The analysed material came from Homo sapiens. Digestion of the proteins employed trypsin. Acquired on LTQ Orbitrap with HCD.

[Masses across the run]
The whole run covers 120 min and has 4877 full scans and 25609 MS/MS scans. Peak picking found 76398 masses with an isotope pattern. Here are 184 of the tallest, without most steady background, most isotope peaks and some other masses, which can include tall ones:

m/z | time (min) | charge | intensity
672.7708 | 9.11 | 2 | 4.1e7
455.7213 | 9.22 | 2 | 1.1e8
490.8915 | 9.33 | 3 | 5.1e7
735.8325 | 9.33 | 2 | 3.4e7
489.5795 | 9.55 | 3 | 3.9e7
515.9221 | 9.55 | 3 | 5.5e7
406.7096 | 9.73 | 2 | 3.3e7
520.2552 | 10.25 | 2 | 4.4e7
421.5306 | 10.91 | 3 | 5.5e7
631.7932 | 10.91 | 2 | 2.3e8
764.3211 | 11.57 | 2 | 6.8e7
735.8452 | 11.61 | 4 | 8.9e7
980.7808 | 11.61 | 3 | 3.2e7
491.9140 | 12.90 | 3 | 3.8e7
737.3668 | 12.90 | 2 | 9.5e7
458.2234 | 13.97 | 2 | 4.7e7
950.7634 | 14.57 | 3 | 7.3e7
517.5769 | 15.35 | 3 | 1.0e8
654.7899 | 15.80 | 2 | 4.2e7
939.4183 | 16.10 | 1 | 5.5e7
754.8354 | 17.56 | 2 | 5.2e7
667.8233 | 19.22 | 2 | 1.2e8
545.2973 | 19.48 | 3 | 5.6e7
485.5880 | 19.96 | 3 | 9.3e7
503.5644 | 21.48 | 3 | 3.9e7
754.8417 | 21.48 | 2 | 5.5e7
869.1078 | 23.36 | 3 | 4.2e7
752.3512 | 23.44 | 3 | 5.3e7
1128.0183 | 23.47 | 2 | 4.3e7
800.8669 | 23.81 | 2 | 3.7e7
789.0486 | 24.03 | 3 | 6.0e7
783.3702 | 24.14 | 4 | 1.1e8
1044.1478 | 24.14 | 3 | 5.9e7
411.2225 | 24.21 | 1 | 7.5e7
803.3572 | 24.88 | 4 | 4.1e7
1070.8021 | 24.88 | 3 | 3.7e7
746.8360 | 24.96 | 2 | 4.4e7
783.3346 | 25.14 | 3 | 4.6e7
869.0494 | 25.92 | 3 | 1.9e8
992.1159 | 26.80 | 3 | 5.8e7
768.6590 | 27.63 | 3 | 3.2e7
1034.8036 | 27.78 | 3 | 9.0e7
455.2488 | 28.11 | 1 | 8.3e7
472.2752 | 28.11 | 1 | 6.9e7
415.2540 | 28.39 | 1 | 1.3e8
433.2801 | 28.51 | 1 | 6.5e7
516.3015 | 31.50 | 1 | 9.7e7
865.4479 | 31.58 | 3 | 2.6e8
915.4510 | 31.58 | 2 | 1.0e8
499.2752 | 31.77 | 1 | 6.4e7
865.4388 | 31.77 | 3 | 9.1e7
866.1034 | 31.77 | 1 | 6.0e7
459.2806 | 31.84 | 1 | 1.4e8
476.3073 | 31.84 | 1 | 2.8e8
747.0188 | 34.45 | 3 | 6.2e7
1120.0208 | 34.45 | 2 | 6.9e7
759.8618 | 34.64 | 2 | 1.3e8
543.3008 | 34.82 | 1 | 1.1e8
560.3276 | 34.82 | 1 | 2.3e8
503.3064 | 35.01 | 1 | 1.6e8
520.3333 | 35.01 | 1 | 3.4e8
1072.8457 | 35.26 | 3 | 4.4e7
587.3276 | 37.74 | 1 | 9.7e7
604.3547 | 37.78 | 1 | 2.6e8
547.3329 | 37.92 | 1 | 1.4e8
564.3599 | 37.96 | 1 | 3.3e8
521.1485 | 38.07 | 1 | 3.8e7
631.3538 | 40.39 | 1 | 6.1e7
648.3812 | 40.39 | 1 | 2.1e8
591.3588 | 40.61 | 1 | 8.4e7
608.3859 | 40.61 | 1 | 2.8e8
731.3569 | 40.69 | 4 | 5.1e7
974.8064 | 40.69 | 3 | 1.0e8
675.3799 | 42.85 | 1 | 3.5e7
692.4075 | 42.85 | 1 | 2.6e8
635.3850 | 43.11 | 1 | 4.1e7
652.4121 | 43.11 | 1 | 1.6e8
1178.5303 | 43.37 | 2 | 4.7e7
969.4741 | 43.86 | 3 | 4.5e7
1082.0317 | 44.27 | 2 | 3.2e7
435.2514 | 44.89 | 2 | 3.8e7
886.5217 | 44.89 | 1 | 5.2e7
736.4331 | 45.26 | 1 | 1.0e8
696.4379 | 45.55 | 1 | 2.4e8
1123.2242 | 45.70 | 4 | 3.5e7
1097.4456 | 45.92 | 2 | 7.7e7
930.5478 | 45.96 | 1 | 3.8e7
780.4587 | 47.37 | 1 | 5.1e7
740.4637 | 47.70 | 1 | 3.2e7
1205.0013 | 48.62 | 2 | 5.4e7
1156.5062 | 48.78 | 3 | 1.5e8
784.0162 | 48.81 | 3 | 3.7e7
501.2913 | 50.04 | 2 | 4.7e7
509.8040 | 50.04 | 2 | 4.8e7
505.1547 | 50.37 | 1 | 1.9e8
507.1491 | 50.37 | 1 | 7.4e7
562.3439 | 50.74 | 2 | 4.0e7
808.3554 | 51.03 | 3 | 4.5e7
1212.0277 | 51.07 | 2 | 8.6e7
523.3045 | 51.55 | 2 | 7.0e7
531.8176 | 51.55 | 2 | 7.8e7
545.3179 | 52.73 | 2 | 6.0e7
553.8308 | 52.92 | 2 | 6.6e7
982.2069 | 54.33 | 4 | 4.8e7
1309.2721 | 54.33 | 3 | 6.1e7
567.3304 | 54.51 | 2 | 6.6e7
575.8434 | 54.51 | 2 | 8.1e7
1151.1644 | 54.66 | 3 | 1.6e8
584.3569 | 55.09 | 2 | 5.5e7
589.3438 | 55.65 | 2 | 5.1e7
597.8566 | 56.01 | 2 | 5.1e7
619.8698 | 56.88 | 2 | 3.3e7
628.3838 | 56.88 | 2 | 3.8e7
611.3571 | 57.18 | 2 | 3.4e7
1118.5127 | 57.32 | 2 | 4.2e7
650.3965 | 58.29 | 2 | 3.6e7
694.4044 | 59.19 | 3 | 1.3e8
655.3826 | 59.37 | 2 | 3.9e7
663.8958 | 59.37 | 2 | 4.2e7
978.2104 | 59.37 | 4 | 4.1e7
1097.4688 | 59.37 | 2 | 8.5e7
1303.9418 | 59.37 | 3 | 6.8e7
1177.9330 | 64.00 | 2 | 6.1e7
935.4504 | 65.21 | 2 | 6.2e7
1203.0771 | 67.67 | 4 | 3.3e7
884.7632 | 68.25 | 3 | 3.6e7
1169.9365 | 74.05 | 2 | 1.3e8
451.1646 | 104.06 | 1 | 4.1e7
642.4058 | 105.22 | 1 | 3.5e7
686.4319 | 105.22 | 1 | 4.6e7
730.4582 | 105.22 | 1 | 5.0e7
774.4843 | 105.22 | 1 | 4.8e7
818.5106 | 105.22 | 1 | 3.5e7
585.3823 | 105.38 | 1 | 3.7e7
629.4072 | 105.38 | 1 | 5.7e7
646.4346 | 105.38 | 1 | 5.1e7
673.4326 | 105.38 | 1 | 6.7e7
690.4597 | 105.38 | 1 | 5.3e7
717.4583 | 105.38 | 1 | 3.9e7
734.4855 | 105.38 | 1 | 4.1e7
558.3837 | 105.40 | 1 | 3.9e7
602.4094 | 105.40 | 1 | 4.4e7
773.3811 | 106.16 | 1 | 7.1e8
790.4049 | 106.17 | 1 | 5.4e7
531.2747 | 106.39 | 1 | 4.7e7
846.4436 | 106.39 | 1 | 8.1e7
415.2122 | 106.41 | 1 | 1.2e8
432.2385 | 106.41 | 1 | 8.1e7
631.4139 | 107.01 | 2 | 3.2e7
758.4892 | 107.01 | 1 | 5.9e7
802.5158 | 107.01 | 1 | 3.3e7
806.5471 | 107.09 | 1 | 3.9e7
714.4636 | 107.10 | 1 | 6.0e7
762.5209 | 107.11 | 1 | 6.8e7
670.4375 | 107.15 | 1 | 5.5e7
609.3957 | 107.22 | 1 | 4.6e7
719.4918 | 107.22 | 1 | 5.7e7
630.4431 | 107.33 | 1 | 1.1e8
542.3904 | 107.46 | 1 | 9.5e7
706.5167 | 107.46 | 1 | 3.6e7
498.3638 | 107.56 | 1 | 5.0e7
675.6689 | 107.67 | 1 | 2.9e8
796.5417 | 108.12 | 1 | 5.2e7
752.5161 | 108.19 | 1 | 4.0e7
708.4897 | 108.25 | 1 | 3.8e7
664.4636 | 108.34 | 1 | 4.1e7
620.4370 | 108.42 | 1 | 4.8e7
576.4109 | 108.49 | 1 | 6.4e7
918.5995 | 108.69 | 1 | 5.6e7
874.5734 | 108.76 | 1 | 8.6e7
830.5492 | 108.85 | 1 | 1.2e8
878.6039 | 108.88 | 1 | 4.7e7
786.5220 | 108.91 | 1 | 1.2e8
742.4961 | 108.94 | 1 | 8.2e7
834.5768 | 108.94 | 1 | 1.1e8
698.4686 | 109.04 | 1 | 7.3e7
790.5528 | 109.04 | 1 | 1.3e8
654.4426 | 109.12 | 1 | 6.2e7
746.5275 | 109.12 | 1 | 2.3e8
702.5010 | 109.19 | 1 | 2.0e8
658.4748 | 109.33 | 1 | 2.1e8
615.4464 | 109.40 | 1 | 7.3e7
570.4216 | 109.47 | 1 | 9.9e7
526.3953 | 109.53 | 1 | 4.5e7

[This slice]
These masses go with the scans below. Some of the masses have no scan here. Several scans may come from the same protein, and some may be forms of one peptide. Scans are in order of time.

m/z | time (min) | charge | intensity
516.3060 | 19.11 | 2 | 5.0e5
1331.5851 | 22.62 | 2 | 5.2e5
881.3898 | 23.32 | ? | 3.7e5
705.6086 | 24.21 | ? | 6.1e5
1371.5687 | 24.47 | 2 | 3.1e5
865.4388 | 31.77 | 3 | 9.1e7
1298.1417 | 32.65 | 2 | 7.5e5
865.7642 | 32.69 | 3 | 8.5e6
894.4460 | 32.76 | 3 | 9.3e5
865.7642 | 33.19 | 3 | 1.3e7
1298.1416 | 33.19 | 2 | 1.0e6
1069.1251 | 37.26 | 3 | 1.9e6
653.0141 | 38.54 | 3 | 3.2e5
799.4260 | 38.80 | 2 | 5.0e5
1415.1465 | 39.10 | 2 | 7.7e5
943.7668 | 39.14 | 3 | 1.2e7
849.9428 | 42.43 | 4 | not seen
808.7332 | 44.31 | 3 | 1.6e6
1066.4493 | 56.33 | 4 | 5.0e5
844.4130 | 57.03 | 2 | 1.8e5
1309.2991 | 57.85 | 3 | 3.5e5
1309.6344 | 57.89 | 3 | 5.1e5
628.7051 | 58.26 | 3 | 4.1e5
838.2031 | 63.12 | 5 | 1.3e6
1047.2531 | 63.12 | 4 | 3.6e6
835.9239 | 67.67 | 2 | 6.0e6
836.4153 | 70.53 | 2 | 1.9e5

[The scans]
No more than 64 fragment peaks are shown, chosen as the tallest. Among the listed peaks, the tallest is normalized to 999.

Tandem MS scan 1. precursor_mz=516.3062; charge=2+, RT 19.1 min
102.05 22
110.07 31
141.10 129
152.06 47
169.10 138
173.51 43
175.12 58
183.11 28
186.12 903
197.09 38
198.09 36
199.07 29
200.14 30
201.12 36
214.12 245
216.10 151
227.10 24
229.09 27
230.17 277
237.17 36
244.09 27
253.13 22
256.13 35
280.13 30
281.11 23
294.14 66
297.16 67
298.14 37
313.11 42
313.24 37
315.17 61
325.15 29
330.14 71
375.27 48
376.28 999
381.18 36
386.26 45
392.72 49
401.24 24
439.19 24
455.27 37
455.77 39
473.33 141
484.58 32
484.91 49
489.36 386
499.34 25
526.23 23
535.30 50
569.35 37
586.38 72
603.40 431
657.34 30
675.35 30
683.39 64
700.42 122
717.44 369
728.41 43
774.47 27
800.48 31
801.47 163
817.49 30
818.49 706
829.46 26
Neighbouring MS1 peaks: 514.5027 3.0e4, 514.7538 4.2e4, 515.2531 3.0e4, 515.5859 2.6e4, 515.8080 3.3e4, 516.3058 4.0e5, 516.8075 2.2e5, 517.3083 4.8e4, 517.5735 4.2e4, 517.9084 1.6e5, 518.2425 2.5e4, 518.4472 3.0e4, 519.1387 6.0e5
Hits: {"NVTNNLK(+229.16)": 0.99}
Source protein: Tropomyosin alpha-4 chain (TPM4, P67936) (or a close relative)
Annotated peaks:
183.11,int VT-H2O
186.12,a2
197.09,b2-NH3
198.09,int TN-H2O
201.12,int VT
214.12,b2
216.10,int TN
229.09,int NN
230.17,whole tag
297.16,b3-H2O
298.14,b3-NH3
315.17,b3
330.14,int TNN
376.28,y1
401.24,y5-NH3++
489.36,y2
526.23,b5-NH3
586.38,y3-NH3
603.40,y3
700.42,y4-NH3
717.44,y4
800.48,y5-H2O
801.47,y5-NH3
818.49,y5

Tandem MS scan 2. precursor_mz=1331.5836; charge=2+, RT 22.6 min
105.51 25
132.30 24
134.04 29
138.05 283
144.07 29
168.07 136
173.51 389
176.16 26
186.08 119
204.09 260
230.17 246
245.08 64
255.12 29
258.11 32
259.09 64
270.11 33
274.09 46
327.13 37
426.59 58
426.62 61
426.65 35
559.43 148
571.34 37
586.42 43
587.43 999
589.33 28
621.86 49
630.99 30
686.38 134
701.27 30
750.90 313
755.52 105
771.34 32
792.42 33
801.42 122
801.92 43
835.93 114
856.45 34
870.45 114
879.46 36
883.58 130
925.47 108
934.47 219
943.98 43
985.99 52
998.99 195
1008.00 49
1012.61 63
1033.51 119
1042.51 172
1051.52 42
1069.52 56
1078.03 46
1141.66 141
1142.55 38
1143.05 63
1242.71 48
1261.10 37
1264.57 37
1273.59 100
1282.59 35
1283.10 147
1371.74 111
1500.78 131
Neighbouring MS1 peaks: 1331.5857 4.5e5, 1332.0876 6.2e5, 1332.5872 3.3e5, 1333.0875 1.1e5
Hits: {"(+229.16)-K(+229.16)PAQEETEETS(+79.97)SQESAEED": 0.60, "(+229.16)-K(+229.16)PAQEETEET(+79.97)SSQESAEED": 0.25, "(+229.16)-K(+229.16)PAQEETEETSS(+79.97)QESAEED": 0.10}
Same sequence; the site is what is uncertain.
Source protein: High mobility group protein HMGI-C (HMGA2, P52926)
Annotated peaks (top candidate):
134.04,y1
230.17,whole tag
245.08,y2-H2O
258.11,int QE
259.09,int EE
559.43,a1
587.43,b1
750.90,b9++
755.52,b3
792.42,b10-H2O++
801.42,b10++
835.93,b11-H3PO4++
879.46,b12-H3PO4++
883.58,b4
1008.00,b14-H3PO4++
1012.61,b5
1051.52,b15-H3PO4++
1141.66,b6
1242.71,b7
1282.59,parent-H3PO4++
1371.74,b8
1500.78,b9

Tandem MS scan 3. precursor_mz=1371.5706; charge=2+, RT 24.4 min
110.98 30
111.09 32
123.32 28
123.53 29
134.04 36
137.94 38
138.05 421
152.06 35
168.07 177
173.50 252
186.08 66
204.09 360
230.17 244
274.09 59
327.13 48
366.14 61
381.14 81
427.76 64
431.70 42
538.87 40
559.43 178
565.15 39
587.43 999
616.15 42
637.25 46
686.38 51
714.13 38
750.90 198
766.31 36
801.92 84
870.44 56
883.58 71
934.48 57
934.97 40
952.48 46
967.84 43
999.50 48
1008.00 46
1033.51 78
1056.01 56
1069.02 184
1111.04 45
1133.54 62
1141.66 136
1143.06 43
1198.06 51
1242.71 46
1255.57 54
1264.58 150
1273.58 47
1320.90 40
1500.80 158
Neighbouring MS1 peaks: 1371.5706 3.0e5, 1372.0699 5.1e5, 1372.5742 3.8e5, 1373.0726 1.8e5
Hits: {"(+229.16)-K(+229.16)PAQEETEETS(+79.97)SQES(+79.97)AEED": 0.35, "(+229.16)-K(+229.16)PAQEETEETSS(+79.97)QES(+79.97)AEED": 0.35, "(+229.16)-K(+229.16)PAQEETEET(+79.97)SSQES(+79.97)AEED": 0.10, "(+229.16)-K(+229.16)PAQEETEETS(+79.97)S(+79.97)QESAEED": 0.05}
Same sequence; the site is what is uncertain.
Source protein: High mobility group protein HMGI-C (HMGA2, P52926)
Annotated peaks (top candidate):
134.04,y1
230.17,whole tag
559.43,a1
587.43,b1
750.90,b9++
883.58,b4
1008.00,b14-H3PO4++
1141.66,b6
1242.71,b7
1500.80,b9

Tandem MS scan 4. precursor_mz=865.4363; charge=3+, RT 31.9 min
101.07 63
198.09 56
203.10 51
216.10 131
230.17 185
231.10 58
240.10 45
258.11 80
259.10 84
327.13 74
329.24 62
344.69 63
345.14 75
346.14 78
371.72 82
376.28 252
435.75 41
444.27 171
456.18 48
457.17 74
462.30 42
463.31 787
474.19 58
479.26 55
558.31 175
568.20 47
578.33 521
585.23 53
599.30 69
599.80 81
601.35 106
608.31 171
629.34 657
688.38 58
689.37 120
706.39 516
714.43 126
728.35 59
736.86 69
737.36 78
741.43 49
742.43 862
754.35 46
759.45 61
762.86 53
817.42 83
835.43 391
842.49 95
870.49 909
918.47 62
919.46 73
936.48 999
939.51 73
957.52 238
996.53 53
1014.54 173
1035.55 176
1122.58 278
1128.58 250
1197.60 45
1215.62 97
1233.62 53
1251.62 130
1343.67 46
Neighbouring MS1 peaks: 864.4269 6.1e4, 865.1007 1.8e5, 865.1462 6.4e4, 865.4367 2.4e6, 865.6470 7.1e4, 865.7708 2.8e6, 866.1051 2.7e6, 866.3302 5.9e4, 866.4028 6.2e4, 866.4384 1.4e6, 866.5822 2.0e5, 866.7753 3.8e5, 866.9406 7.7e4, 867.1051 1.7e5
Hits: {"(+229.16)-VDNALQSGNSQESVTEQDSK(+229.16)": 0.99}
Source protein: Immunoglobulin kappa constant (IGKC, P01834) (or a close relative)
Annotated peaks:
101.07,immonium Q
198.09,int QS-H2O
203.10,int TE-CO
216.10,int QS
230.17,whole tag
231.10,int TE
240.10,int QE-H2O
258.11,int QE
259.10,int SGN
327.13,int SQE-H2O
329.24,b1
344.69,y4-H2O++
345.14,int SQE
346.14,int SGNS
376.28,y1
444.27,b2
463.31,y2
558.31,b3
578.33,y3
601.35,a4
629.34,b4
688.38,y4-H2O
689.37,y4-NH3
706.39,y4
714.43,a5
742.43,b5
817.42,y5-H2O
835.43,y5
842.49,a6
870.49,b6
918.47,y6-H2O
919.46,y6-NH3
936.48,y6
939.51,b7-H2O
957.52,b7
996.53,b8-H2O
1014.54,b8
1035.55,y7
1122.58,y8
1128.58,b9
1197.60,b10-H2O
1215.62,b10
1233.62,y9-H2O
1251.62,y9
1343.67,b11

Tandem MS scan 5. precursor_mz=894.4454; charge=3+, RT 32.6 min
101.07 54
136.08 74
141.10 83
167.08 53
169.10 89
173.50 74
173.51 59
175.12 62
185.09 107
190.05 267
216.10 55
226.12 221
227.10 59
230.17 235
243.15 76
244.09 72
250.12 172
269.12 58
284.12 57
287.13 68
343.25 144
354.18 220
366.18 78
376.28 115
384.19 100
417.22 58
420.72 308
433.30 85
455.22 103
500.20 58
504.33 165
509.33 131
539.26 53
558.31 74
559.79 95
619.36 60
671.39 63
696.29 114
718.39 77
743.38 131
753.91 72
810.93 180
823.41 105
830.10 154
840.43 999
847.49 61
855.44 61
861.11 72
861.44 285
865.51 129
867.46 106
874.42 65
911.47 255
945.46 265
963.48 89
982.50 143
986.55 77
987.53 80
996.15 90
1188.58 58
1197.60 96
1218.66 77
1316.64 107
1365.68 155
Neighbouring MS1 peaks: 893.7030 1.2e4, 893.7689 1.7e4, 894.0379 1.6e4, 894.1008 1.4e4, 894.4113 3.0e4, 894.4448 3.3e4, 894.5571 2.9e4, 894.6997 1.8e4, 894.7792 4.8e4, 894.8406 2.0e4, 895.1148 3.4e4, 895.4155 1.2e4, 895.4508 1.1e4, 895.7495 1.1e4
Hits: {"(+229.16)-LPS(+79.97)PTSAPQQPASQAAPPTQGQGR": 0.98}
Source protein: Synapsin-1 (SYN1, P17600)
Annotated peaks:
101.07,immonium Q
141.10,int AP-CO
169.10,int AP
175.12,y1
216.10,int SQ
226.12,int PQ
230.17,whole tag
269.12,int ASQ-H2O
287.13,int ASQ
343.25,b1
354.18,int PQQ
384.19,int SAPQ
417.22,y4
420.72,y8++
455.22,int PASQA
509.33,b3-H3PO4
743.38,y7
823.41,y8-NH3
840.43,y8
874.42,b6-H2O
911.47,y9
945.46,b7-H2O
963.48,b7
982.50,y10
1188.58,b9
1197.60,y12
1218.66,b10-H3PO4
1316.64,b10
1365.68,y14

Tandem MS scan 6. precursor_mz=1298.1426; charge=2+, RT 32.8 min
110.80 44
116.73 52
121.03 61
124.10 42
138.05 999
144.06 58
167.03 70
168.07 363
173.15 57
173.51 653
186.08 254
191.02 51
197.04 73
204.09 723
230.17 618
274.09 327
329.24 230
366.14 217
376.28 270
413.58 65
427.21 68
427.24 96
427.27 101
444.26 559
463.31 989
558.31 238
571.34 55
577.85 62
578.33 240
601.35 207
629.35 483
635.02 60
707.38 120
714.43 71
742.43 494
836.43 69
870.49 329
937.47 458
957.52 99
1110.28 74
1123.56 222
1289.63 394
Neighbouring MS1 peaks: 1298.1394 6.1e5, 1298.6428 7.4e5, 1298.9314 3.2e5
Compared with scan 4, this peptide measures about 0.98 Da heavier. Shared peaks include that scan's b3, b4, b5, b6, b7, y1, y2 and y3. Moved by the same mass: scan 4's y4 to 707.38, y5 to 836.43, y6 to 937.47, y8 to 1123.56.
Hits: {"(+229.16)-VDNALQSGNSQESVTEQ(+0.98)DSK(+229.16)": 0.99}
Source protein: Immunoglobulin kappa constant (IGKC, P01834) (or a close relative)
Annotated peaks:
230.17,whole tag
329.24,b1
376.28,y1
444.26,b2
463.31,y2
558.31,b3
578.33,y3
601.35,a4
629.35,b4
707.38,y4
714.43,a5
742.43,b5
836.43,y5
870.49,b6
937.47,y6
957.52,b7
1123.56,y8
1289.63,parent-NH3++

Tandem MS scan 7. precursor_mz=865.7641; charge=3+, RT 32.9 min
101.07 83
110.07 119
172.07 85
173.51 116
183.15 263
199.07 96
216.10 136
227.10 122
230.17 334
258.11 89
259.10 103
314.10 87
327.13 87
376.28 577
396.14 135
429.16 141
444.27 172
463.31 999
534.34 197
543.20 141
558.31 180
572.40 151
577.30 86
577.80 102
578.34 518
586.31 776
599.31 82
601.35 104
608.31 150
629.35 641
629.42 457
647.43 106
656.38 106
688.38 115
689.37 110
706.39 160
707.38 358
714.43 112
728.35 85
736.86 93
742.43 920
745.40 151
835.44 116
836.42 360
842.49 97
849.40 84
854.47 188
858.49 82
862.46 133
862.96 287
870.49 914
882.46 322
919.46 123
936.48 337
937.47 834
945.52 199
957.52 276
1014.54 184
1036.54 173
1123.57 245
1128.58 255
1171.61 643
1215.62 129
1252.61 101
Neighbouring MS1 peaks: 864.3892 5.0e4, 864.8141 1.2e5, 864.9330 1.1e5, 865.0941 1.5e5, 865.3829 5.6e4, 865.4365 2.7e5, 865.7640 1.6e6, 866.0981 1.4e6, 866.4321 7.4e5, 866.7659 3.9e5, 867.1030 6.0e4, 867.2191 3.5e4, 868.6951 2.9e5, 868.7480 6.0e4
Same neutral mass as scan 6, in a different charge state and at about the same time. Recurring here: that scan's b7, y1, y2, y3, y4, y5, y6 and y8.
Hits: {"(+229.16)-VDNALQSGNSQESVTEQ(+0.98)DSK(+229.16)": 0.75}
Source protein: Immunoglobulin kappa constant (IGKC, P01834) (or a close relative), if the peptide is right
Annotated peaks:
101.07,immonium Q
172.07,int GN
216.10,int QS
230.17,whole tag
258.11,int QE
259.10,int SGN
376.28,y1
444.27,b2
463.31,y2
558.31,b3
578.34,y3
601.35,a4
629.35,b4
689.37,y4-H2O
707.38,y4
714.43,a5
742.43,b5
836.42,y5
842.49,a6
870.49,b6
919.46,y6-H2O
937.47,y6
957.52,b7
1014.54,b8
1036.54,y7
1123.57,y8
1128.58,b9
1215.62,b10
1252.61,y9

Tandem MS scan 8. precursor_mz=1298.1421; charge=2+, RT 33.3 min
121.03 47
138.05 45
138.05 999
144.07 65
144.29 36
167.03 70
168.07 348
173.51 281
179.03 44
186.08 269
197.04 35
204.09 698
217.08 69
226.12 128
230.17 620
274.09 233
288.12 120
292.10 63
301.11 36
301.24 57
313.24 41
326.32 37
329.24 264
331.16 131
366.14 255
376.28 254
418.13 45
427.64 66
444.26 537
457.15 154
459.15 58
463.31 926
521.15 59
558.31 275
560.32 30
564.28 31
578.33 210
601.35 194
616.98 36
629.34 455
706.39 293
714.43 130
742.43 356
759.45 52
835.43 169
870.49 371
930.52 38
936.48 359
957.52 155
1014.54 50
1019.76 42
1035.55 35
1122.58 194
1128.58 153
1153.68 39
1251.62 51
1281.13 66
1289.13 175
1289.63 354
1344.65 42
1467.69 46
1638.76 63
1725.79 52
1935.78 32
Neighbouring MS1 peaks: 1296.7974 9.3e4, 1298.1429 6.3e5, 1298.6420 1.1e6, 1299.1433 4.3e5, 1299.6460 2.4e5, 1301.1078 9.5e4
Same precursor as scan 6. A modification may sit on another residue here, which would move the fragments between the two sites. The peaks in common include scan 6's b3, b4, b5, b6, b7, y1, y2 and y3.
Hits: {"(+229.16)-VDNALQSGNSQ(+0.98)ESVTEQDSK(+229.16)": 0.98}
Source protein: Immunoglobulin kappa constant (IGKC, P01834) (or a close relative)
Annotated peaks:
217.08,int SQ(+0.98)
230.17,whole tag
301.11,int DNA
301.24,a1
329.24,b1
376.28,y1
444.26,b2
463.31,y2
558.31,b3
560.32,y3-H2O
578.33,y3
601.35,a4
629.34,b4
706.39,y4
714.43,a5
742.43,b5
835.43,y5
870.49,b6
936.48,y6
957.52,b7
1014.54,b8
1035.55,y7
1122.58,y8
1128.58,b9
1251.62,y9
1289.13,parent-H2O++
1289.63,parent-NH3++
1344.65,b11
1467.69,y11
1638.76,y13
1725.79,y14

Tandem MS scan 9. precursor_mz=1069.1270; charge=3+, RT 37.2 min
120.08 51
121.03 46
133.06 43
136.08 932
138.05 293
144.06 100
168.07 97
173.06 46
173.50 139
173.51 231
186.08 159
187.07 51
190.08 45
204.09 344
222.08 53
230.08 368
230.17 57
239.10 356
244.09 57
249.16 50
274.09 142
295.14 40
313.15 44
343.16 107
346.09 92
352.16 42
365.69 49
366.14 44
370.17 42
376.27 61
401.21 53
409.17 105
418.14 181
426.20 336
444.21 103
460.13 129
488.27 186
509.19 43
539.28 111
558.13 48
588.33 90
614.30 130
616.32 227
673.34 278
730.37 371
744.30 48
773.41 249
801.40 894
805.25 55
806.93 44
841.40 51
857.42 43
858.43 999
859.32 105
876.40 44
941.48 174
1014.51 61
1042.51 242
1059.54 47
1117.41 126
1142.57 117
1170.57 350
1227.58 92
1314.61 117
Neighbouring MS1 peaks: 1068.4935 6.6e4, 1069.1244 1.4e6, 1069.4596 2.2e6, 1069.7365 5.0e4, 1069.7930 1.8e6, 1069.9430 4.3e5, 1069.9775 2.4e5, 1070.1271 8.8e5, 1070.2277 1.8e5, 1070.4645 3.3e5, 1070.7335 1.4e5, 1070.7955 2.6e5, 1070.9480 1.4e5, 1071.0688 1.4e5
Hits: {"(+229.16)-SGNQGGAGPSQGSGGGTGGSVYTEDNDDDLYG": 0.90}
Source protein: Transitional endoplasmic reticulum ATPase (VCP, P55072)
Annotated peaks:
136.08,immonium Y
230.08,int DN
230.17,whole tag
239.10,y2
295.14,int PSQ-H2O
313.15,int PSQ
346.09,int DDD
370.17,int GPSQ
460.13,int DNDD
488.27,b3
509.19,int YTED
588.33,a4
616.32,b4
673.34,b5
730.37,b6
773.41,a7
801.40,b7
841.40,b8-NH3
858.43,b8
1014.51,a10
1042.51,b10
1142.57,a11
1170.57,b11
1227.58,b12
1314.61,b13

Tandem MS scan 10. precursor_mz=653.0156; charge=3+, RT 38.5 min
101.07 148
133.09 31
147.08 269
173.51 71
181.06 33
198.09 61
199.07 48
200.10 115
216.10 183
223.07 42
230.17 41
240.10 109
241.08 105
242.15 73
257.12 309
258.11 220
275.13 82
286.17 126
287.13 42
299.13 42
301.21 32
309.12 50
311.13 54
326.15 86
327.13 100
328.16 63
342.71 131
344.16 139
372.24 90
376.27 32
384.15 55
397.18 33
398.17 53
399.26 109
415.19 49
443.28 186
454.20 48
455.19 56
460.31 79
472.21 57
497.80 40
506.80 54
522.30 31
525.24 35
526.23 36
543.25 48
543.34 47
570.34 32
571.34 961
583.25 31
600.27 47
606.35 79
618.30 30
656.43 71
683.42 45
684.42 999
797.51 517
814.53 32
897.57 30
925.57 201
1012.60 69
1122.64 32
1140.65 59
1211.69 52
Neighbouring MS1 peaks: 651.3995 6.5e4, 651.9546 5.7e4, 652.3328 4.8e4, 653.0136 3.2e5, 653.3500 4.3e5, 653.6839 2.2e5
Hits: {"(+229.16)-AAAQLLQSQAQQSGAQQ": 0.99}
Source protein: Septin-11 (SEPTIN11, Q9NVA2)
Annotated peaks:
101.07,immonium Q
147.08,y1
198.09,int QS-H2O
200.10,int AQ
216.10,int QS
230.17,whole tag
242.15,int QL
257.12,y2-H2O
258.11,y2-NH3
275.13,y2
287.13,int SQA
301.21,b1
326.15,int QSQ-H2O
328.16,y3-H2O
344.16,int QSQ
372.24,b2
415.19,int QSQA
443.28,b3
472.21,y5-H2O
543.34,a4
571.34,b4
600.27,y6-H2O
656.43,a5
684.42,b5
797.51,b6
897.57,a7
925.57,b7
1012.60,b8
1122.64,b9-H2O
1140.65,b9
1211.69,b10

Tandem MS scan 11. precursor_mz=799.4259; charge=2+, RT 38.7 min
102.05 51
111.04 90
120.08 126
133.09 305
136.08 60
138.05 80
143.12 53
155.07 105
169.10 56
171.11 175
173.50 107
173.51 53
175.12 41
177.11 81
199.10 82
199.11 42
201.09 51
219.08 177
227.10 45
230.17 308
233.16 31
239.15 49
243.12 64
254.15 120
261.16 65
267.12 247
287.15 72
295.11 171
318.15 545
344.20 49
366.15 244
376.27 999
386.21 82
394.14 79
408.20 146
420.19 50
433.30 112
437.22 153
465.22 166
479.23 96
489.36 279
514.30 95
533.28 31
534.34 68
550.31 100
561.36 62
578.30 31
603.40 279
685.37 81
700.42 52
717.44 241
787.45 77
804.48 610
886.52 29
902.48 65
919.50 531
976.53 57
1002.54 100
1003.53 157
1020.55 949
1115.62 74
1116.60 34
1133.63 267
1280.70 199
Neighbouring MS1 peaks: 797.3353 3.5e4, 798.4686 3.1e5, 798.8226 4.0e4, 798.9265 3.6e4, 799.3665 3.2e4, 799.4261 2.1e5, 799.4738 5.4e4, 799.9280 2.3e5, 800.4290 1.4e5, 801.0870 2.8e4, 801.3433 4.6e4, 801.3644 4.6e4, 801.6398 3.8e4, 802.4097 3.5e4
Hits: {"VAM(+15.99)FLTDSNNIK(+229.16)": 0.99}
Source protein: Lysine--tRNA ligase (KARS1, Q15046)
Annotated peaks:
120.08,immonium F
143.12,a2
171.11,b2
219.08,int AM(+15.99)
230.17,whole tag
233.16,int FL-CO
254.15,b3-CH4SO
261.16,int FL
267.12,int M(+15.99)F-CO
295.11,int M(+15.99)F
318.15,b3
366.15,int AM(+15.99)F
376.27,y1
408.20,int M(+15.99)FL
437.22,a4
465.22,b4
479.23,int AM(+15.99)FL
489.36,y2
514.30,b5-CH4SO
550.31,a5
578.30,b5
603.40,y3
700.42,y4-NH3
717.44,y4
787.45,y5-NH3
804.48,y5
902.48,y6-NH3
919.50,y6
1002.54,y7-H2O
1003.53,y7-NH3
1020.55,y7
1115.62,y8-H2O
1133.63,y8
1280.70,y9

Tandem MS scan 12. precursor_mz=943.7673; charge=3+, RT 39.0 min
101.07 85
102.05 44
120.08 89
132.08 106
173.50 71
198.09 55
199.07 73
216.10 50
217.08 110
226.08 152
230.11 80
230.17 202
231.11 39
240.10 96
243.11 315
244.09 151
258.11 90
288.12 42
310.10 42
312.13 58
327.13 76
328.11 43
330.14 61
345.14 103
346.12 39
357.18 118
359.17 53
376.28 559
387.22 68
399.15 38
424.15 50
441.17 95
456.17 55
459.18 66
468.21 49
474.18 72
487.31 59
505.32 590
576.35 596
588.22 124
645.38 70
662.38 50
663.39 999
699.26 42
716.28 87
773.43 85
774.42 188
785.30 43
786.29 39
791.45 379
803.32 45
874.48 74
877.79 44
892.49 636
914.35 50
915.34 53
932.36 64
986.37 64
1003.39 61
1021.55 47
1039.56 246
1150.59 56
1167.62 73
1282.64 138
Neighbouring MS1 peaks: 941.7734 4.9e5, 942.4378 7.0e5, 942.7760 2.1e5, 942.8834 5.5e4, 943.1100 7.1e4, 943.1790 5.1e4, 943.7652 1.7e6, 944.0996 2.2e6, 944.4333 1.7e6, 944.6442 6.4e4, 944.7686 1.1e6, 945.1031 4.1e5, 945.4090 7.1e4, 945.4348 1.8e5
Hits: {"NQSEEQSEASSEQLDQFTQSAEK(+229.16)": 0.99}
Source protein: Soluble lamin-associated protein of 75 kDa (FAM169A, Q9Y6X4)
Annotated peaks:
101.07,immonium Q
102.05,immonium E
120.08,immonium F
198.09,int QS-H2O
199.07,int SE-H2O
216.10,int QS
217.08,int SE
226.08,b2-NH3
230.11,int TQ
230.17,whole tag
240.10,int EQ-H2O
243.11,b2
244.09,int DQ
258.11,int EQ
288.12,int SEA
312.13,b3-H2O
327.13,int QSE-H2O
328.11,int SEE-H2O
330.14,b3
345.14,int QSE
346.12,int SEE
357.18,int QLD
376.28,y1
387.22,y5-H2O++
441.17,b4-H2O
459.18,b4
474.18,int QSEE
487.31,y2-H2O
505.32,y2
576.35,y3
588.22,b5
645.38,y4-H2O
663.39,y4
699.26,b6-NH3
716.28,b6
773.43,y5-H2O
774.42,y5-NH3
785.30,b7-H2O
786.29,b7-NH3
791.45,y5
803.32,b7
874.48,y6-H2O
892.49,y6
914.35,b8-H2O
915.34,b8-NH3
932.36,b8
986.37,b9-NH3
1003.39,b9
1021.55,y7-H2O
1039.56,y7
1150.59,y8-NH3
1167.62,y8
1282.64,y9

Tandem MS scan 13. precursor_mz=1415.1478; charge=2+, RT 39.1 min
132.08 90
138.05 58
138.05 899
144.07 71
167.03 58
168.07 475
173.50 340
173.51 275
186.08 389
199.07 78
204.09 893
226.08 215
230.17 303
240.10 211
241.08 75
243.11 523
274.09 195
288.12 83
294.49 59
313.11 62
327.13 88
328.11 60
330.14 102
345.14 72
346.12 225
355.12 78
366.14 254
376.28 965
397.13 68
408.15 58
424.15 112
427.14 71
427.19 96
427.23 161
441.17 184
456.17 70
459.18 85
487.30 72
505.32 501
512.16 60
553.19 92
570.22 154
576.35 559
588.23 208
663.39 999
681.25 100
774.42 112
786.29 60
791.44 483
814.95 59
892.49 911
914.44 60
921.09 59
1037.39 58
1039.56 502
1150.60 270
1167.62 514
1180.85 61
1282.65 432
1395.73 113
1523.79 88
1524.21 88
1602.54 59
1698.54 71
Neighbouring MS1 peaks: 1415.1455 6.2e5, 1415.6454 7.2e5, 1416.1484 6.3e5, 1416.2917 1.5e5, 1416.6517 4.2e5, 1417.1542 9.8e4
The same neutral mass as scan 12, at another charge and at about the same time. Recurring here: that scan's y2, y3, y4, y5, y6, y7, y8 and y9.
Hits: {"NQSEEQSEASSEQLDQFTQSAEK(+229.16)": 0.99}
Source protein: Soluble lamin-associated protein of 75 kDa (FAM169A, Q9Y6X4)
Annotated peaks:
226.08,b2-NH3
230.17,whole tag
243.11,b2
288.12,int SEA
313.11,b3-NH3
327.13,int QSE-H2O
328.11,int SEE-H2O
330.14,b3
345.14,int QSE
346.12,int SEE
376.28,y1
441.17,b4-H2O
459.18,b4
487.30,y2-H2O
505.32,y2
570.22,b5-H2O
576.35,y3
588.23,b5
663.39,y4
774.42,y5-NH3
786.29,b7-NH3
791.44,y5
892.49,y6
1039.56,y7
1150.60,y8-NH3
1167.62,y8
1282.65,y9
1395.73,y10
1523.79,y11

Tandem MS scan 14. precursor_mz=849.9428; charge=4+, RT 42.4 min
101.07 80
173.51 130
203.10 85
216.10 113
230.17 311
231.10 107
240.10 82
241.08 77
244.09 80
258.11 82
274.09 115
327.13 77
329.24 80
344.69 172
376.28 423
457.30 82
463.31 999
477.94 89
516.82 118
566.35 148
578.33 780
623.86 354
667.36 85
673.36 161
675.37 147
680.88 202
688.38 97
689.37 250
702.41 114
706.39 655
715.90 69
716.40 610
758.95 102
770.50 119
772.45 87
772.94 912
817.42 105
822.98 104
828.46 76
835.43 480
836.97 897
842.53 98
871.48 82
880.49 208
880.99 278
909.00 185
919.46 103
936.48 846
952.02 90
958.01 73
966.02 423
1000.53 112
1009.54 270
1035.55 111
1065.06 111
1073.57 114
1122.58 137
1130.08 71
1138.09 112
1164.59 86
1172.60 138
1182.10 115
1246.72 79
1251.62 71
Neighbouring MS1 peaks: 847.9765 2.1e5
Relative to scan 4, the neutral mass is about 802.46 Da heavier. Shared peaks include that scan's y2, y3, y4, y5, y6, y7, y8 and y9. Moved by the same mass: scan 4's b2 to 1246.72 (b6 here).
Hits: {"(+229.16)-VQW(+31.99)K(+229.16)VDNALQSGNSQESVTEQDSK(+229.16)": 0.90}
Source protein: Immunoglobulin kappa constant (IGKC, P01834) (or a close relative)
Annotated peaks:
101.07,immonium Q
203.10,int TE-CO
216.10,int QS
230.17,whole tag
231.10,int TE
240.10,int QE-H2O
244.09,int QD
258.11,int QE
329.24,b1
344.69,y4-H2O++
376.28,y1
457.30,b2
463.31,y2
516.82,b4++
566.35,b5++
578.33,y3
623.86,b6++
675.37,b3
680.88,b7++
688.38,y4-H2O
689.37,y4-NH3
706.39,y4
716.40,b8++
772.94,b9++
817.42,y5-H2O
828.46,b10-NH3++
835.43,y5
836.97,b10++
871.48,b11-H2O++
880.49,b11++
880.99,b11++ isotope
909.00,b12++
919.46,y6-NH3
936.48,y6
966.02,b13++
1000.53,b14-H2O++
1009.54,b14++
1035.55,y7
1065.06,b15-NH3++
1073.57,b15++
1122.58,y8
1138.09,b16++
1172.60,b17-H2O++
1246.72,b6
1251.62,y9

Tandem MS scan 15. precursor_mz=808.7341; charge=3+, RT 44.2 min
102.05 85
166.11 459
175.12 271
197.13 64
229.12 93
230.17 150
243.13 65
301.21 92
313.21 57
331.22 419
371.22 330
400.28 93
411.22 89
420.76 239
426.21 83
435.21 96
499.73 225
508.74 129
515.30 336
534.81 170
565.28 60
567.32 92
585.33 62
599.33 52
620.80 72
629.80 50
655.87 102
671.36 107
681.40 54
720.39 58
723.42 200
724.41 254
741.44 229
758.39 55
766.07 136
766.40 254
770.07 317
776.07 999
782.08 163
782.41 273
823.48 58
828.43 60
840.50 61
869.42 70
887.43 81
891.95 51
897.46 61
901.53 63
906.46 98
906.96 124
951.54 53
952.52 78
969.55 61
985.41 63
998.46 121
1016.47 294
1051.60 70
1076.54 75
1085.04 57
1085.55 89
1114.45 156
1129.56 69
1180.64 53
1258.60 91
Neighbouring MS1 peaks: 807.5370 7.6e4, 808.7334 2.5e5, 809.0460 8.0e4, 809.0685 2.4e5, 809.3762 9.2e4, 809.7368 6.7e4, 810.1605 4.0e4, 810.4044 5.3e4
Hits: {"(+229.16)-AVDSS(+79.97)SEEIEVEVPVVDRR": 0.50, "(+229.16)-AVDS(+79.97)SSEEIEVEVPVVDRR": 0.40}
Same sequence; the site is what is uncertain.
Source protein: Soluble lamin-associated protein of 75 kDa (FAM169A, Q9Y6X4)
Annotated peaks (top candidate):
102.05,immonium E
166.11,y2++
175.12,y1
197.13,int VP
229.12,int EV
230.17,whole tag
243.13,int EI
301.21,b1
313.21,y2-H2O
331.22,y2
371.22,y6++
400.28,b2
411.22,int PVVD
420.76,y7++
515.30,b3
534.81,y9++
567.32,int PVVDR
599.33,y10++
655.87,y11++
671.36,b5-H3PO4
720.39,y12++
723.42,y6-H2O
724.41,y6-NH3
741.44,y6
758.39,b6-H3PO4
776.07,parent-H3PO4+++
823.48,y7-NH3
828.43,y14++
840.50,y7
887.43,b7-H3PO4
906.46,y16-H3PO4++
906.96,y16-H3PO4++ isotope
951.54,y8-H2O
952.52,y8-NH3
969.55,y8
985.41,b7
1016.47,b8-H3PO4
1051.60,y9-NH3
1076.54,b18-H3PO4++
1114.45,b8
1129.56,b9-H3PO4
1180.64,y10-NH3
1258.60,b10-H3PO4

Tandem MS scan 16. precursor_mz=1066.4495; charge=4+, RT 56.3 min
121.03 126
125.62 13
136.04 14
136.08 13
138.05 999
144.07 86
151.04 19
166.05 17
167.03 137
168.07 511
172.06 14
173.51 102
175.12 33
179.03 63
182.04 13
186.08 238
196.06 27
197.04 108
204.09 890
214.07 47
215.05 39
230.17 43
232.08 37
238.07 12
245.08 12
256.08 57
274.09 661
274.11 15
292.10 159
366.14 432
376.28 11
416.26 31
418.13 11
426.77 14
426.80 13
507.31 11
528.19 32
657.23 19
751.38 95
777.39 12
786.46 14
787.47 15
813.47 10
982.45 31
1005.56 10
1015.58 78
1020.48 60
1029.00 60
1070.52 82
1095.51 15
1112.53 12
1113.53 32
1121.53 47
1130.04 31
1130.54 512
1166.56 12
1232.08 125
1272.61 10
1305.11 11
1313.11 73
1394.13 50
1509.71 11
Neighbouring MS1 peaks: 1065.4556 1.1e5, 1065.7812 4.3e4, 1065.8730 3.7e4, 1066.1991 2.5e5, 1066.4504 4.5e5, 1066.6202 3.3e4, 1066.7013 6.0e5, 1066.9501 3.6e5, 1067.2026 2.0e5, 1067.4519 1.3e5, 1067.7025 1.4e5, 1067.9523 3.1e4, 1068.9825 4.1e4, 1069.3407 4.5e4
Hits: {"(+229.16)-GTFTDC(+57.02)ALAN(+2204.77)MTEQIR as its M+1 isotope": 0.90}
Source protein: Collagen alpha-2(VI) chain (COL6A2, P12110)
Annotated peaks:
138.05,oxonium HexNAc fragment
144.07,oxonium HexNAc fragment
168.07,oxonium HexNAc-2H2O
175.12,y1
186.08,oxonium HexNAc-H2O
204.09,oxonium HexNAc
230.17,whole tag
274.09,oxonium NeuAc-H2O
292.10,oxonium NeuAc
366.14,oxonium HexHexNAc
416.26,y3
507.31,a3
528.19,oxonium Hex2HexNAc
657.23,oxonium HexHexNAcNeuAc
751.38,b5
777.39,y6
982.45,b7
1029.00,Y0++
1095.51,b8
1130.54,Y1++
1166.56,b9
1232.08,Y2++
1313.11,Y3++
1394.13,Y4++

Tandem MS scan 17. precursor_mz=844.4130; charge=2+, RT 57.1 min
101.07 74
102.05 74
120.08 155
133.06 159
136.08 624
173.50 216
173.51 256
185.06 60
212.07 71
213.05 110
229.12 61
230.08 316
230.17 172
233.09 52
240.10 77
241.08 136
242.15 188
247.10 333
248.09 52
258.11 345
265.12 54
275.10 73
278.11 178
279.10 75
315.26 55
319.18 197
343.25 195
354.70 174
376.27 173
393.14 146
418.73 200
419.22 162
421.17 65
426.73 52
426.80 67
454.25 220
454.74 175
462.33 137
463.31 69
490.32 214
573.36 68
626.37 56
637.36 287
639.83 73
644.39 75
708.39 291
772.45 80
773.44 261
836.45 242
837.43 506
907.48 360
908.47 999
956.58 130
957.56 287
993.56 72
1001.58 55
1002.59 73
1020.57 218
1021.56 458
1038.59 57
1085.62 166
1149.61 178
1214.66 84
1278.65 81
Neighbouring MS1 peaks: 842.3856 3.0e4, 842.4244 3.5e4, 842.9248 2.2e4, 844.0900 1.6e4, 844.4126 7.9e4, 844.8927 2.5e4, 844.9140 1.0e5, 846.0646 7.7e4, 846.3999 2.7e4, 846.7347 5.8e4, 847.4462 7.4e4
Hits: {"(+229.16)-LFM(+15.99)AQ(+0.98)ALQEYNN": 0.70, "(+229.16)-LFM(+15.99)AQALQ(+0.98)EYNN": 0.25}
Same sequence; the site is what is uncertain.
Source protein: Eukaryotic translation initiation factor 3 subunit H (EIF3H, O15372)
Annotated peaks (top candidate):
101.07,immonium Q
102.05,immonium E
120.08,immonium F
133.06,y1
136.08,immonium Y
230.08,y2-NH3
230.17,whole tag
240.10,int QE-H2O
242.15,int LQ
247.10,y2
258.11,int QE
278.11,int YN
315.26,a1
343.25,b1
393.14,y3-NH3
421.17,int QEY
462.33,a2
490.32,b2
573.36,b3-CH4SO
637.36,b3
644.39,b4-CH4SO
708.39,b4
773.44,b5-CH4SO
837.43,b5
908.47,b6
957.56,b7-CH4SO
993.56,a7
1021.56,b7
1085.62,b8-CH4SO
1149.61,b8
1214.66,b9-CH4SO
1278.65,b9

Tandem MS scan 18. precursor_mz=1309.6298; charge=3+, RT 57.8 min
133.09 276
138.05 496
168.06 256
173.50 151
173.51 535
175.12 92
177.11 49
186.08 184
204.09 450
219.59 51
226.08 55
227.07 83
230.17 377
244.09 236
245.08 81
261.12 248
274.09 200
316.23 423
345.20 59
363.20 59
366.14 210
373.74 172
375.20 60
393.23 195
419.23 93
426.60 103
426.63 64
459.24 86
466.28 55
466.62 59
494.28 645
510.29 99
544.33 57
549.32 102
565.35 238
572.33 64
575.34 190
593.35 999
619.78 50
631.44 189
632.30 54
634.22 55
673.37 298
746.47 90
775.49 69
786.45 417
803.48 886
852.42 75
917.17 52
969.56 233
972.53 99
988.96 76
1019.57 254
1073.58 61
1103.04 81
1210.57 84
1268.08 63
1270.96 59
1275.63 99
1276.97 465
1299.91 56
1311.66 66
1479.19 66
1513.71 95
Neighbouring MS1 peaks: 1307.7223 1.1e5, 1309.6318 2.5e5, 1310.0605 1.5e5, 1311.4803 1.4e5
Hits: {"(+229.16)-YTVPLPS(+79.97)PVQDSENLSGESGTFYEGTDDK(+229.16)VR as its M+1 isotope": 0.85}
Source protein: Microtubule-associated protein 2 (MAP2, P11137)
Annotated peaks:
175.12,y1
230.17,whole tag
244.09,int QD
316.23,y3++
373.74,y4++
393.23,b1
466.28,a2
494.28,b2
510.29,y7++
565.35,a3
575.34,b3-H2O
593.35,b3
631.44,y3
746.47,y4
775.49,a5
803.48,b5
852.42,y13++
969.56,b7-H3PO4
988.96,y16++
1019.57,y7
1210.57,y20++
1268.08,y21++

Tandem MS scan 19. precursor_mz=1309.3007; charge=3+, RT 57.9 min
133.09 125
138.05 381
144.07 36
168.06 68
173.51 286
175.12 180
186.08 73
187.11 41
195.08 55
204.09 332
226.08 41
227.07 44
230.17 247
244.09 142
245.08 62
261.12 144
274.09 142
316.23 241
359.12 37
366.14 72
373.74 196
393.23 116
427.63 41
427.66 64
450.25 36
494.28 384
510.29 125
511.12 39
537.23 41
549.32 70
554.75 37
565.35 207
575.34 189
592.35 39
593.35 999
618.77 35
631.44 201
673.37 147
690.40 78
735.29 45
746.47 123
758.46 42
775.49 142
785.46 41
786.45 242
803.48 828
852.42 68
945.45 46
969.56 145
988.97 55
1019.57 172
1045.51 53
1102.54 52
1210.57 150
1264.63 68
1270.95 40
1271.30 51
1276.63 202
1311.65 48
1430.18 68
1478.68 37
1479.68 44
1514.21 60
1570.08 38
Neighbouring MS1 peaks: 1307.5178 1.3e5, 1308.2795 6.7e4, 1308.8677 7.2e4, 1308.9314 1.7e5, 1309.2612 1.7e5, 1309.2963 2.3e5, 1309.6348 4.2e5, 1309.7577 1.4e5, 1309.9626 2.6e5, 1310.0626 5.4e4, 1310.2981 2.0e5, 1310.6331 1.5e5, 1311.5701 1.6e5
Hits: {"(+229.16)-YTVPLPS(+79.97)PVQDSENLSGESGTFYEGTDDK(+229.16)VR": 0.98}
Source protein: Microtubule-associated protein 2 (MAP2, P11137)
Annotated peaks:
175.12,y1
230.17,whole tag
244.09,int QD
316.23,y3++
373.74,y4++
393.23,b1
494.28,b2
510.29,y7++
565.35,a3
575.34,b3-H2O
593.35,b3
631.44,y3
690.40,b4
746.47,y4
775.49,a5
803.48,b5
852.42,y13++
945.45,y15++
969.56,b7-H3PO4
988.97,y16++
1019.57,y7
1045.51,y17++
1102.54,y18++
1210.57,y20++
1276.63,parent-H3PO4+++
1430.18,y24++

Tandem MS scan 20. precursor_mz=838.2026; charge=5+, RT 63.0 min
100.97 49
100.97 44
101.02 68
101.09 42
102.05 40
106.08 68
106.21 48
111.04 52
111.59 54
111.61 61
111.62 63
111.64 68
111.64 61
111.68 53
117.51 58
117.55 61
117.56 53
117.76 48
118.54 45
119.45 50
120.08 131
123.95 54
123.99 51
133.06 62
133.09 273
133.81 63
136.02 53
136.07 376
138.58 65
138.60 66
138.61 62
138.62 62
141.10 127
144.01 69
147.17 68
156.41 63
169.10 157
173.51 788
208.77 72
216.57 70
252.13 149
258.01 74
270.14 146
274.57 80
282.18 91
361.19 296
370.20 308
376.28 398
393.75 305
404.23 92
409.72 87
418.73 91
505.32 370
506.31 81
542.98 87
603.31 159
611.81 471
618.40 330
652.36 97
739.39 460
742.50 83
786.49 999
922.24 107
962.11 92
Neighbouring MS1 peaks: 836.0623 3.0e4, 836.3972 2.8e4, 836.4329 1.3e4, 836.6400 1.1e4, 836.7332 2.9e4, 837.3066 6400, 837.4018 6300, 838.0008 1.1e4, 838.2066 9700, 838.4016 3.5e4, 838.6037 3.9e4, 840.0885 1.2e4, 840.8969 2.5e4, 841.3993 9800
Hits: {"(+229.16)-GHDLSPLASDILTNTSGSM(+15.99)DEGDDYLPATT(+79.97)PALEK(+229.16) as its M+1 isotope": 0.30, "(+229.16)-GHDLSPLASDILTNTSGSM(+15.99)DEGDDY(+79.97)LPATTPALEK(+229.16) as its M+1 isotope": 0.25, "(+229.16)-GHDLSPLASDILTNTSGSM(+15.99)DEGDDYLPAT(+79.97)TPALEK(+229.16) as its M+1 isotope": 0.10, "(+229.16)-GHDLSPLASDILTNTS(+79.97)GSM(+15.99)DEGDDYLPATTPALEK(+229.16) as its M+1 isotope": 0.05}
Same sequence; the site is what is uncertain.
Source protein: Microtubule-associated protein 2 (MAP2, P11137), if the peptide is right
Annotated peaks (top candidate):
102.05,immonium E
136.07,immonium Y
141.10,int PA-CO
169.10,int PA
270.14,b3++
282.18,int PLA
361.19,b5-H2O++
370.20,b5++
376.28,y1
393.75,y5++
409.72,b6-H2O++
418.73,b6++
505.32,y2
611.81,b10++
618.40,y3
652.36,b4
739.39,b5
786.49,y5

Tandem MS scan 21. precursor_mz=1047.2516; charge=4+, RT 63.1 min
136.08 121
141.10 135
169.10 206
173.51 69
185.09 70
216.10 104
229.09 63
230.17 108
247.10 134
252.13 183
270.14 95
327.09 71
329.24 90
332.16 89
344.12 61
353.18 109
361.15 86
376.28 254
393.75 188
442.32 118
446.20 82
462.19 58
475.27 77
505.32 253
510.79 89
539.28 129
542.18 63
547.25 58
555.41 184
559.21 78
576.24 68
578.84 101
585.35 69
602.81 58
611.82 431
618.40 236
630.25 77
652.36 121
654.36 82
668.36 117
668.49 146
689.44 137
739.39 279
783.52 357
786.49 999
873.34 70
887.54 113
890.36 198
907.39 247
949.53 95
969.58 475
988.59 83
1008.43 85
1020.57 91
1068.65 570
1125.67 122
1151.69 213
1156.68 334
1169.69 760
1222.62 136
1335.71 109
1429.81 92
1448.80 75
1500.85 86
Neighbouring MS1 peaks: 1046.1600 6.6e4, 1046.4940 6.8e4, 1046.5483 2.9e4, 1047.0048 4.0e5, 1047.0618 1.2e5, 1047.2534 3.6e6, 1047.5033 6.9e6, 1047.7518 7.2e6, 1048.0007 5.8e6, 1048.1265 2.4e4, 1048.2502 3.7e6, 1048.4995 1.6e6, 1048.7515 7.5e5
Hits: {"(+229.16)-GHDLSPLASDILTNTS(+79.97)GSM(+15.99)DEGDDYLPATTPALEK(+229.16)": 0.25, "(+229.16)-GHDLSPLASDILTNTSGS(+79.97)M(+15.99)DEGDDYLPATTPALEK(+229.16)": 0.25, "(+229.16)-GHDLSPLASDILTNTSGSM(+15.99)DEGDDY(+79.97)LPATTPALEK(+229.16)": 0.15, "(+229.16)-GHDLSPLASDILT(+79.97)NTSGSM(+15.99)DEGDDYLPATTPALEK(+229.16)": 0.10}
Same sequence; the site is what is uncertain.
Source protein: Microtubule-associated protein 2 (MAP2, P11137), if the peptide is right
Annotated peaks (top candidate):
136.08,immonium Y
141.10,int PA-CO
169.10,int PA
185.09,int SP
216.10,int TN
230.17,whole tag
270.14,b3++
376.28,y1
393.75,y5++
475.27,b7++
505.32,y2
510.79,b8++
539.28,b3
578.84,y9++
602.81,b10-H2O++
611.82,b10++
618.40,y3
652.36,b4
668.36,b11++
689.44,y4
739.39,b5
786.49,y5
887.54,y6
949.53,b7
988.59,y7
1020.57,b8
1156.68,y9
1222.62,b10
1335.71,b11
1448.80,b12

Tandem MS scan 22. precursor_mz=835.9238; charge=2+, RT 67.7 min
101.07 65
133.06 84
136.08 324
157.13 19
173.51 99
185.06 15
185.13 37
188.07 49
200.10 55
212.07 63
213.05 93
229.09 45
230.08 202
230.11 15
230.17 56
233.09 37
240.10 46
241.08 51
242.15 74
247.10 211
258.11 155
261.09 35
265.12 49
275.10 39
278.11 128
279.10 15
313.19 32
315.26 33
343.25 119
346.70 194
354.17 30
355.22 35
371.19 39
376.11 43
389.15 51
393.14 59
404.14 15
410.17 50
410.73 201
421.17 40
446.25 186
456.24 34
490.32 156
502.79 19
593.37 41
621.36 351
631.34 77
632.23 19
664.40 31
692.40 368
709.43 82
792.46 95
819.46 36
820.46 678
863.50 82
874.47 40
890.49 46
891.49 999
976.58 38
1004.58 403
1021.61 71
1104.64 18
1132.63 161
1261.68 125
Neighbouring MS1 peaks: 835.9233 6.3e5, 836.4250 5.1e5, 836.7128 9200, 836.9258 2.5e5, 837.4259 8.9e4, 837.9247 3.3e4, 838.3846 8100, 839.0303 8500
Hits: {"(+229.16)-LFMAQALQEYNN": 0.99}
Source protein: Eukaryotic translation initiation factor 3 subunit H (EIF3H, O15372)
Annotated peaks:
101.07,immonium Q
133.06,y1
136.08,immonium Y
157.13,int AL-CO
185.13,int AL
200.10,int AQ
229.09,y2-H2O
230.08,y2-NH3
230.11,int QE-CO
230.17,whole tag
240.10,int QE-H2O
242.15,int LQ
247.10,y2
258.11,int QE
278.11,int YN
313.19,int QAL
315.26,a1
343.25,b1
371.19,int LQE
393.14,y3-NH3
410.17,y3
421.17,int QEY
490.32,b2
593.37,a3
621.36,b3
664.40,a4
692.40,b4
792.46,a5
820.46,b5
863.50,a6
874.47,b6-NH3
891.49,b6
976.58,a7
1004.58,b7
1104.64,a8
1132.63,b8
1261.68,b9

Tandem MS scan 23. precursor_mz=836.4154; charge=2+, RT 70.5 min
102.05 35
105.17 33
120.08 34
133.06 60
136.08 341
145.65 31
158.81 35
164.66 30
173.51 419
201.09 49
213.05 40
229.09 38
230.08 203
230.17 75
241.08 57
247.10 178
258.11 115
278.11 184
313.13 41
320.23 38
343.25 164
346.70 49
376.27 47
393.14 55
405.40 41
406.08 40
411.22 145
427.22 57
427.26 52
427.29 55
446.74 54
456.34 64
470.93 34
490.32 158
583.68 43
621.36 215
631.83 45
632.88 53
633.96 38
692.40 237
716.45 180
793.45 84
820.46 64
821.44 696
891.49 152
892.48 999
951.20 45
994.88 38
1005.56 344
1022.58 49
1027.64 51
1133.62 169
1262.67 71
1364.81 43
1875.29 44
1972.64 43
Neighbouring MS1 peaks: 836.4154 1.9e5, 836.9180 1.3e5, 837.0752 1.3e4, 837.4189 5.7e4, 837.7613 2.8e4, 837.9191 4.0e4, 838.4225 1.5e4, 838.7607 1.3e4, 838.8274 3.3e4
Against scan 22, the neutral mass is about 0.98 Da heavier. The peaks in common include scan 22's b1, b2, b3, b4, y1 and y2. Shifted by that mass: scan 22's b5 to 821.44, b6 to 892.48, b7 to 1005.56, b8 to 1133.62, b9 to 1262.67.
Hits: {"(+229.16)-LFMAQ(+0.98)ALQEYNN": 0.99}
Source protein: Eukaryotic translation initiation factor 3 subunit H (EIF3H, O15372)
Annotated peaks:
102.05,immonium E
120.08,immonium F
133.06,y1
136.08,immonium Y
201.09,int AQ(+0.98)
229.09,y2-H2O
230.08,y2-NH3
230.17,whole tag
247.10,y2
258.11,int QE
278.11,int YN
343.25,b1
393.14,y3-NH3
490.32,b2
621.36,b3
692.40,b4
793.45,a5
821.44,b5
892.48,b6
1005.56,b7
1133.62,b8
1262.67,b9

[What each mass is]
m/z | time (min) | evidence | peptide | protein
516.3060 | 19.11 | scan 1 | NVTNNLK(+229.16) | TPM4 (or a close relative)
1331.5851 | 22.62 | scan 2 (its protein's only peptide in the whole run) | (+229.16)-K(+229.16)PAQEETEETS(+79.97)SQESAEED (site uncertain) | HMGA2 (rests on one peptide)
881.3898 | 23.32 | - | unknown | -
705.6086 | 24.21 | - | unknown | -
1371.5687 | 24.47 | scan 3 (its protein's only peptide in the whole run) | (+229.16)-K(+229.16)PAQEETEETS(+79.97)SQES(+79.97)AEED (site uncertain) | HMGA2 (rests on one peptide)
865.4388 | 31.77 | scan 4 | (+229.16)-VDNALQSGNSQESVTEQDSK(+229.16) | IGKC (or a close relative)
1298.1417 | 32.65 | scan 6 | (+229.16)-VDNALQSGNSQESVTEQ(+0.98)DSK(+229.16) | IGKC (or a close relative)
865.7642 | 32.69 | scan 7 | (+229.16)-VDNALQSGNSQESVTEQ(+0.98)DSK(+229.16) (uncertain) | IGKC (or a close relative), if the peptide is right
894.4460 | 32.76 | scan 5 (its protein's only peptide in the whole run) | (+229.16)-LPS(+79.97)PTSAPQQPASQAAPPTQGQGR | SYN1 (rests on one peptide)
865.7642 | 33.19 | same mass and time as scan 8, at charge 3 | (+229.16)-VDNALQSGNSQ(+0.98)ESVTEQDSK(+229.16) | IGKC (or a close relative)
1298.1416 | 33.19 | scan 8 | (+229.16)-VDNALQSGNSQ(+0.98)ESVTEQDSK(+229.16) | IGKC (or a close relative)
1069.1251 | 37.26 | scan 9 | (+229.16)-SGNQGGAGPSQGSGGGTGGSVYTEDNDDDLYG | VCP
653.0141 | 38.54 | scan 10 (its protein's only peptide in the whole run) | (+229.16)-AAAQLLQSQAQQSGAQQ | SEPTIN11 (rests on one peptide)
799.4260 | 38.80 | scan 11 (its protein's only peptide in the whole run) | VAM(+15.99)FLTDSNNIK(+229.16) | KARS1 (rests on one peptide)
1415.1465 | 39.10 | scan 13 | NQSEEQSEASSEQLDQFTQSAEK(+229.16) | FAM169A
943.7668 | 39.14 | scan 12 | NQSEEQSEASSEQLDQFTQSAEK(+229.16) | FAM169A
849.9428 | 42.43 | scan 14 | (+229.16)-VQW(+31.99)K(+229.16)VDNALQSGNSQESVTEQDSK(+229.16) | IGKC (or a close relative)
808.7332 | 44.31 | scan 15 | (+229.16)-AVDSS(+79.97)SEEIEVEVPVVDRR (site uncertain) | FAM169A
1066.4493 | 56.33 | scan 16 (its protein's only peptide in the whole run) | (+229.16)-GTFTDC(+57.02)ALAN(+2204.77)MTEQIR as its M+1 isotope | COL6A2 (rests on one peptide)
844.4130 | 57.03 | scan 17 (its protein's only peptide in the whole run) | (+229.16)-LFM(+15.99)AQ(+0.98)ALQEYNN (site uncertain) | EIF3H (rests on one peptide)
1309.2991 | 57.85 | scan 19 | (+229.16)-YTVPLPS(+79.97)PVQDSENLSGESGTFYEGTDDK(+229.16)VR | MAP2
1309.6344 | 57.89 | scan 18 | (+229.16)-YTVPLPS(+79.97)PVQDSENLSGESGTFYEGTDDK(+229.16)VR as its M+1 isotope | MAP2
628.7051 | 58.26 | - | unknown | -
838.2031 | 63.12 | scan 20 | (+229.16)-GHDLSPLASDILTNTSGSM(+15.99)DEGDDYLPATT(+79.97)PALEK(+229.16) as its M+1 isotope (only a guess) | MAP2, if the peptide is right
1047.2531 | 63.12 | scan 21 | (+229.16)-GHDLSPLASDILTNTS(+79.97)GSM(+15.99)DEGDDYLPATTPALEK(+229.16) (only a guess) | MAP2, if the peptide is right
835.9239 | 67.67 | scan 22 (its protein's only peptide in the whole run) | (+229.16)-LFMAQALQEYNN | EIF3H (rests on one peptide)
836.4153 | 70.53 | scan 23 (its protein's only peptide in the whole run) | (+229.16)-LFMAQ(+0.98)ALQEYNN | EIF3H (rests on one peptide)

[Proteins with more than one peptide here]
- Scans 4, 6, 8 and 14: 2 peptides of Immunoglobulin kappa constant (IGKC, P01834). These scans cover residues 39-62 of its 107 residues. Each could also come from a close relative. Scan 7 may belong here too.
- Scans 12, 13 and 15: 2 peptides of Soluble lamin-associated protein of 75 kDa (FAM169A, Q9Y6X4). These scans cover residues 609-650 of its 670 residues.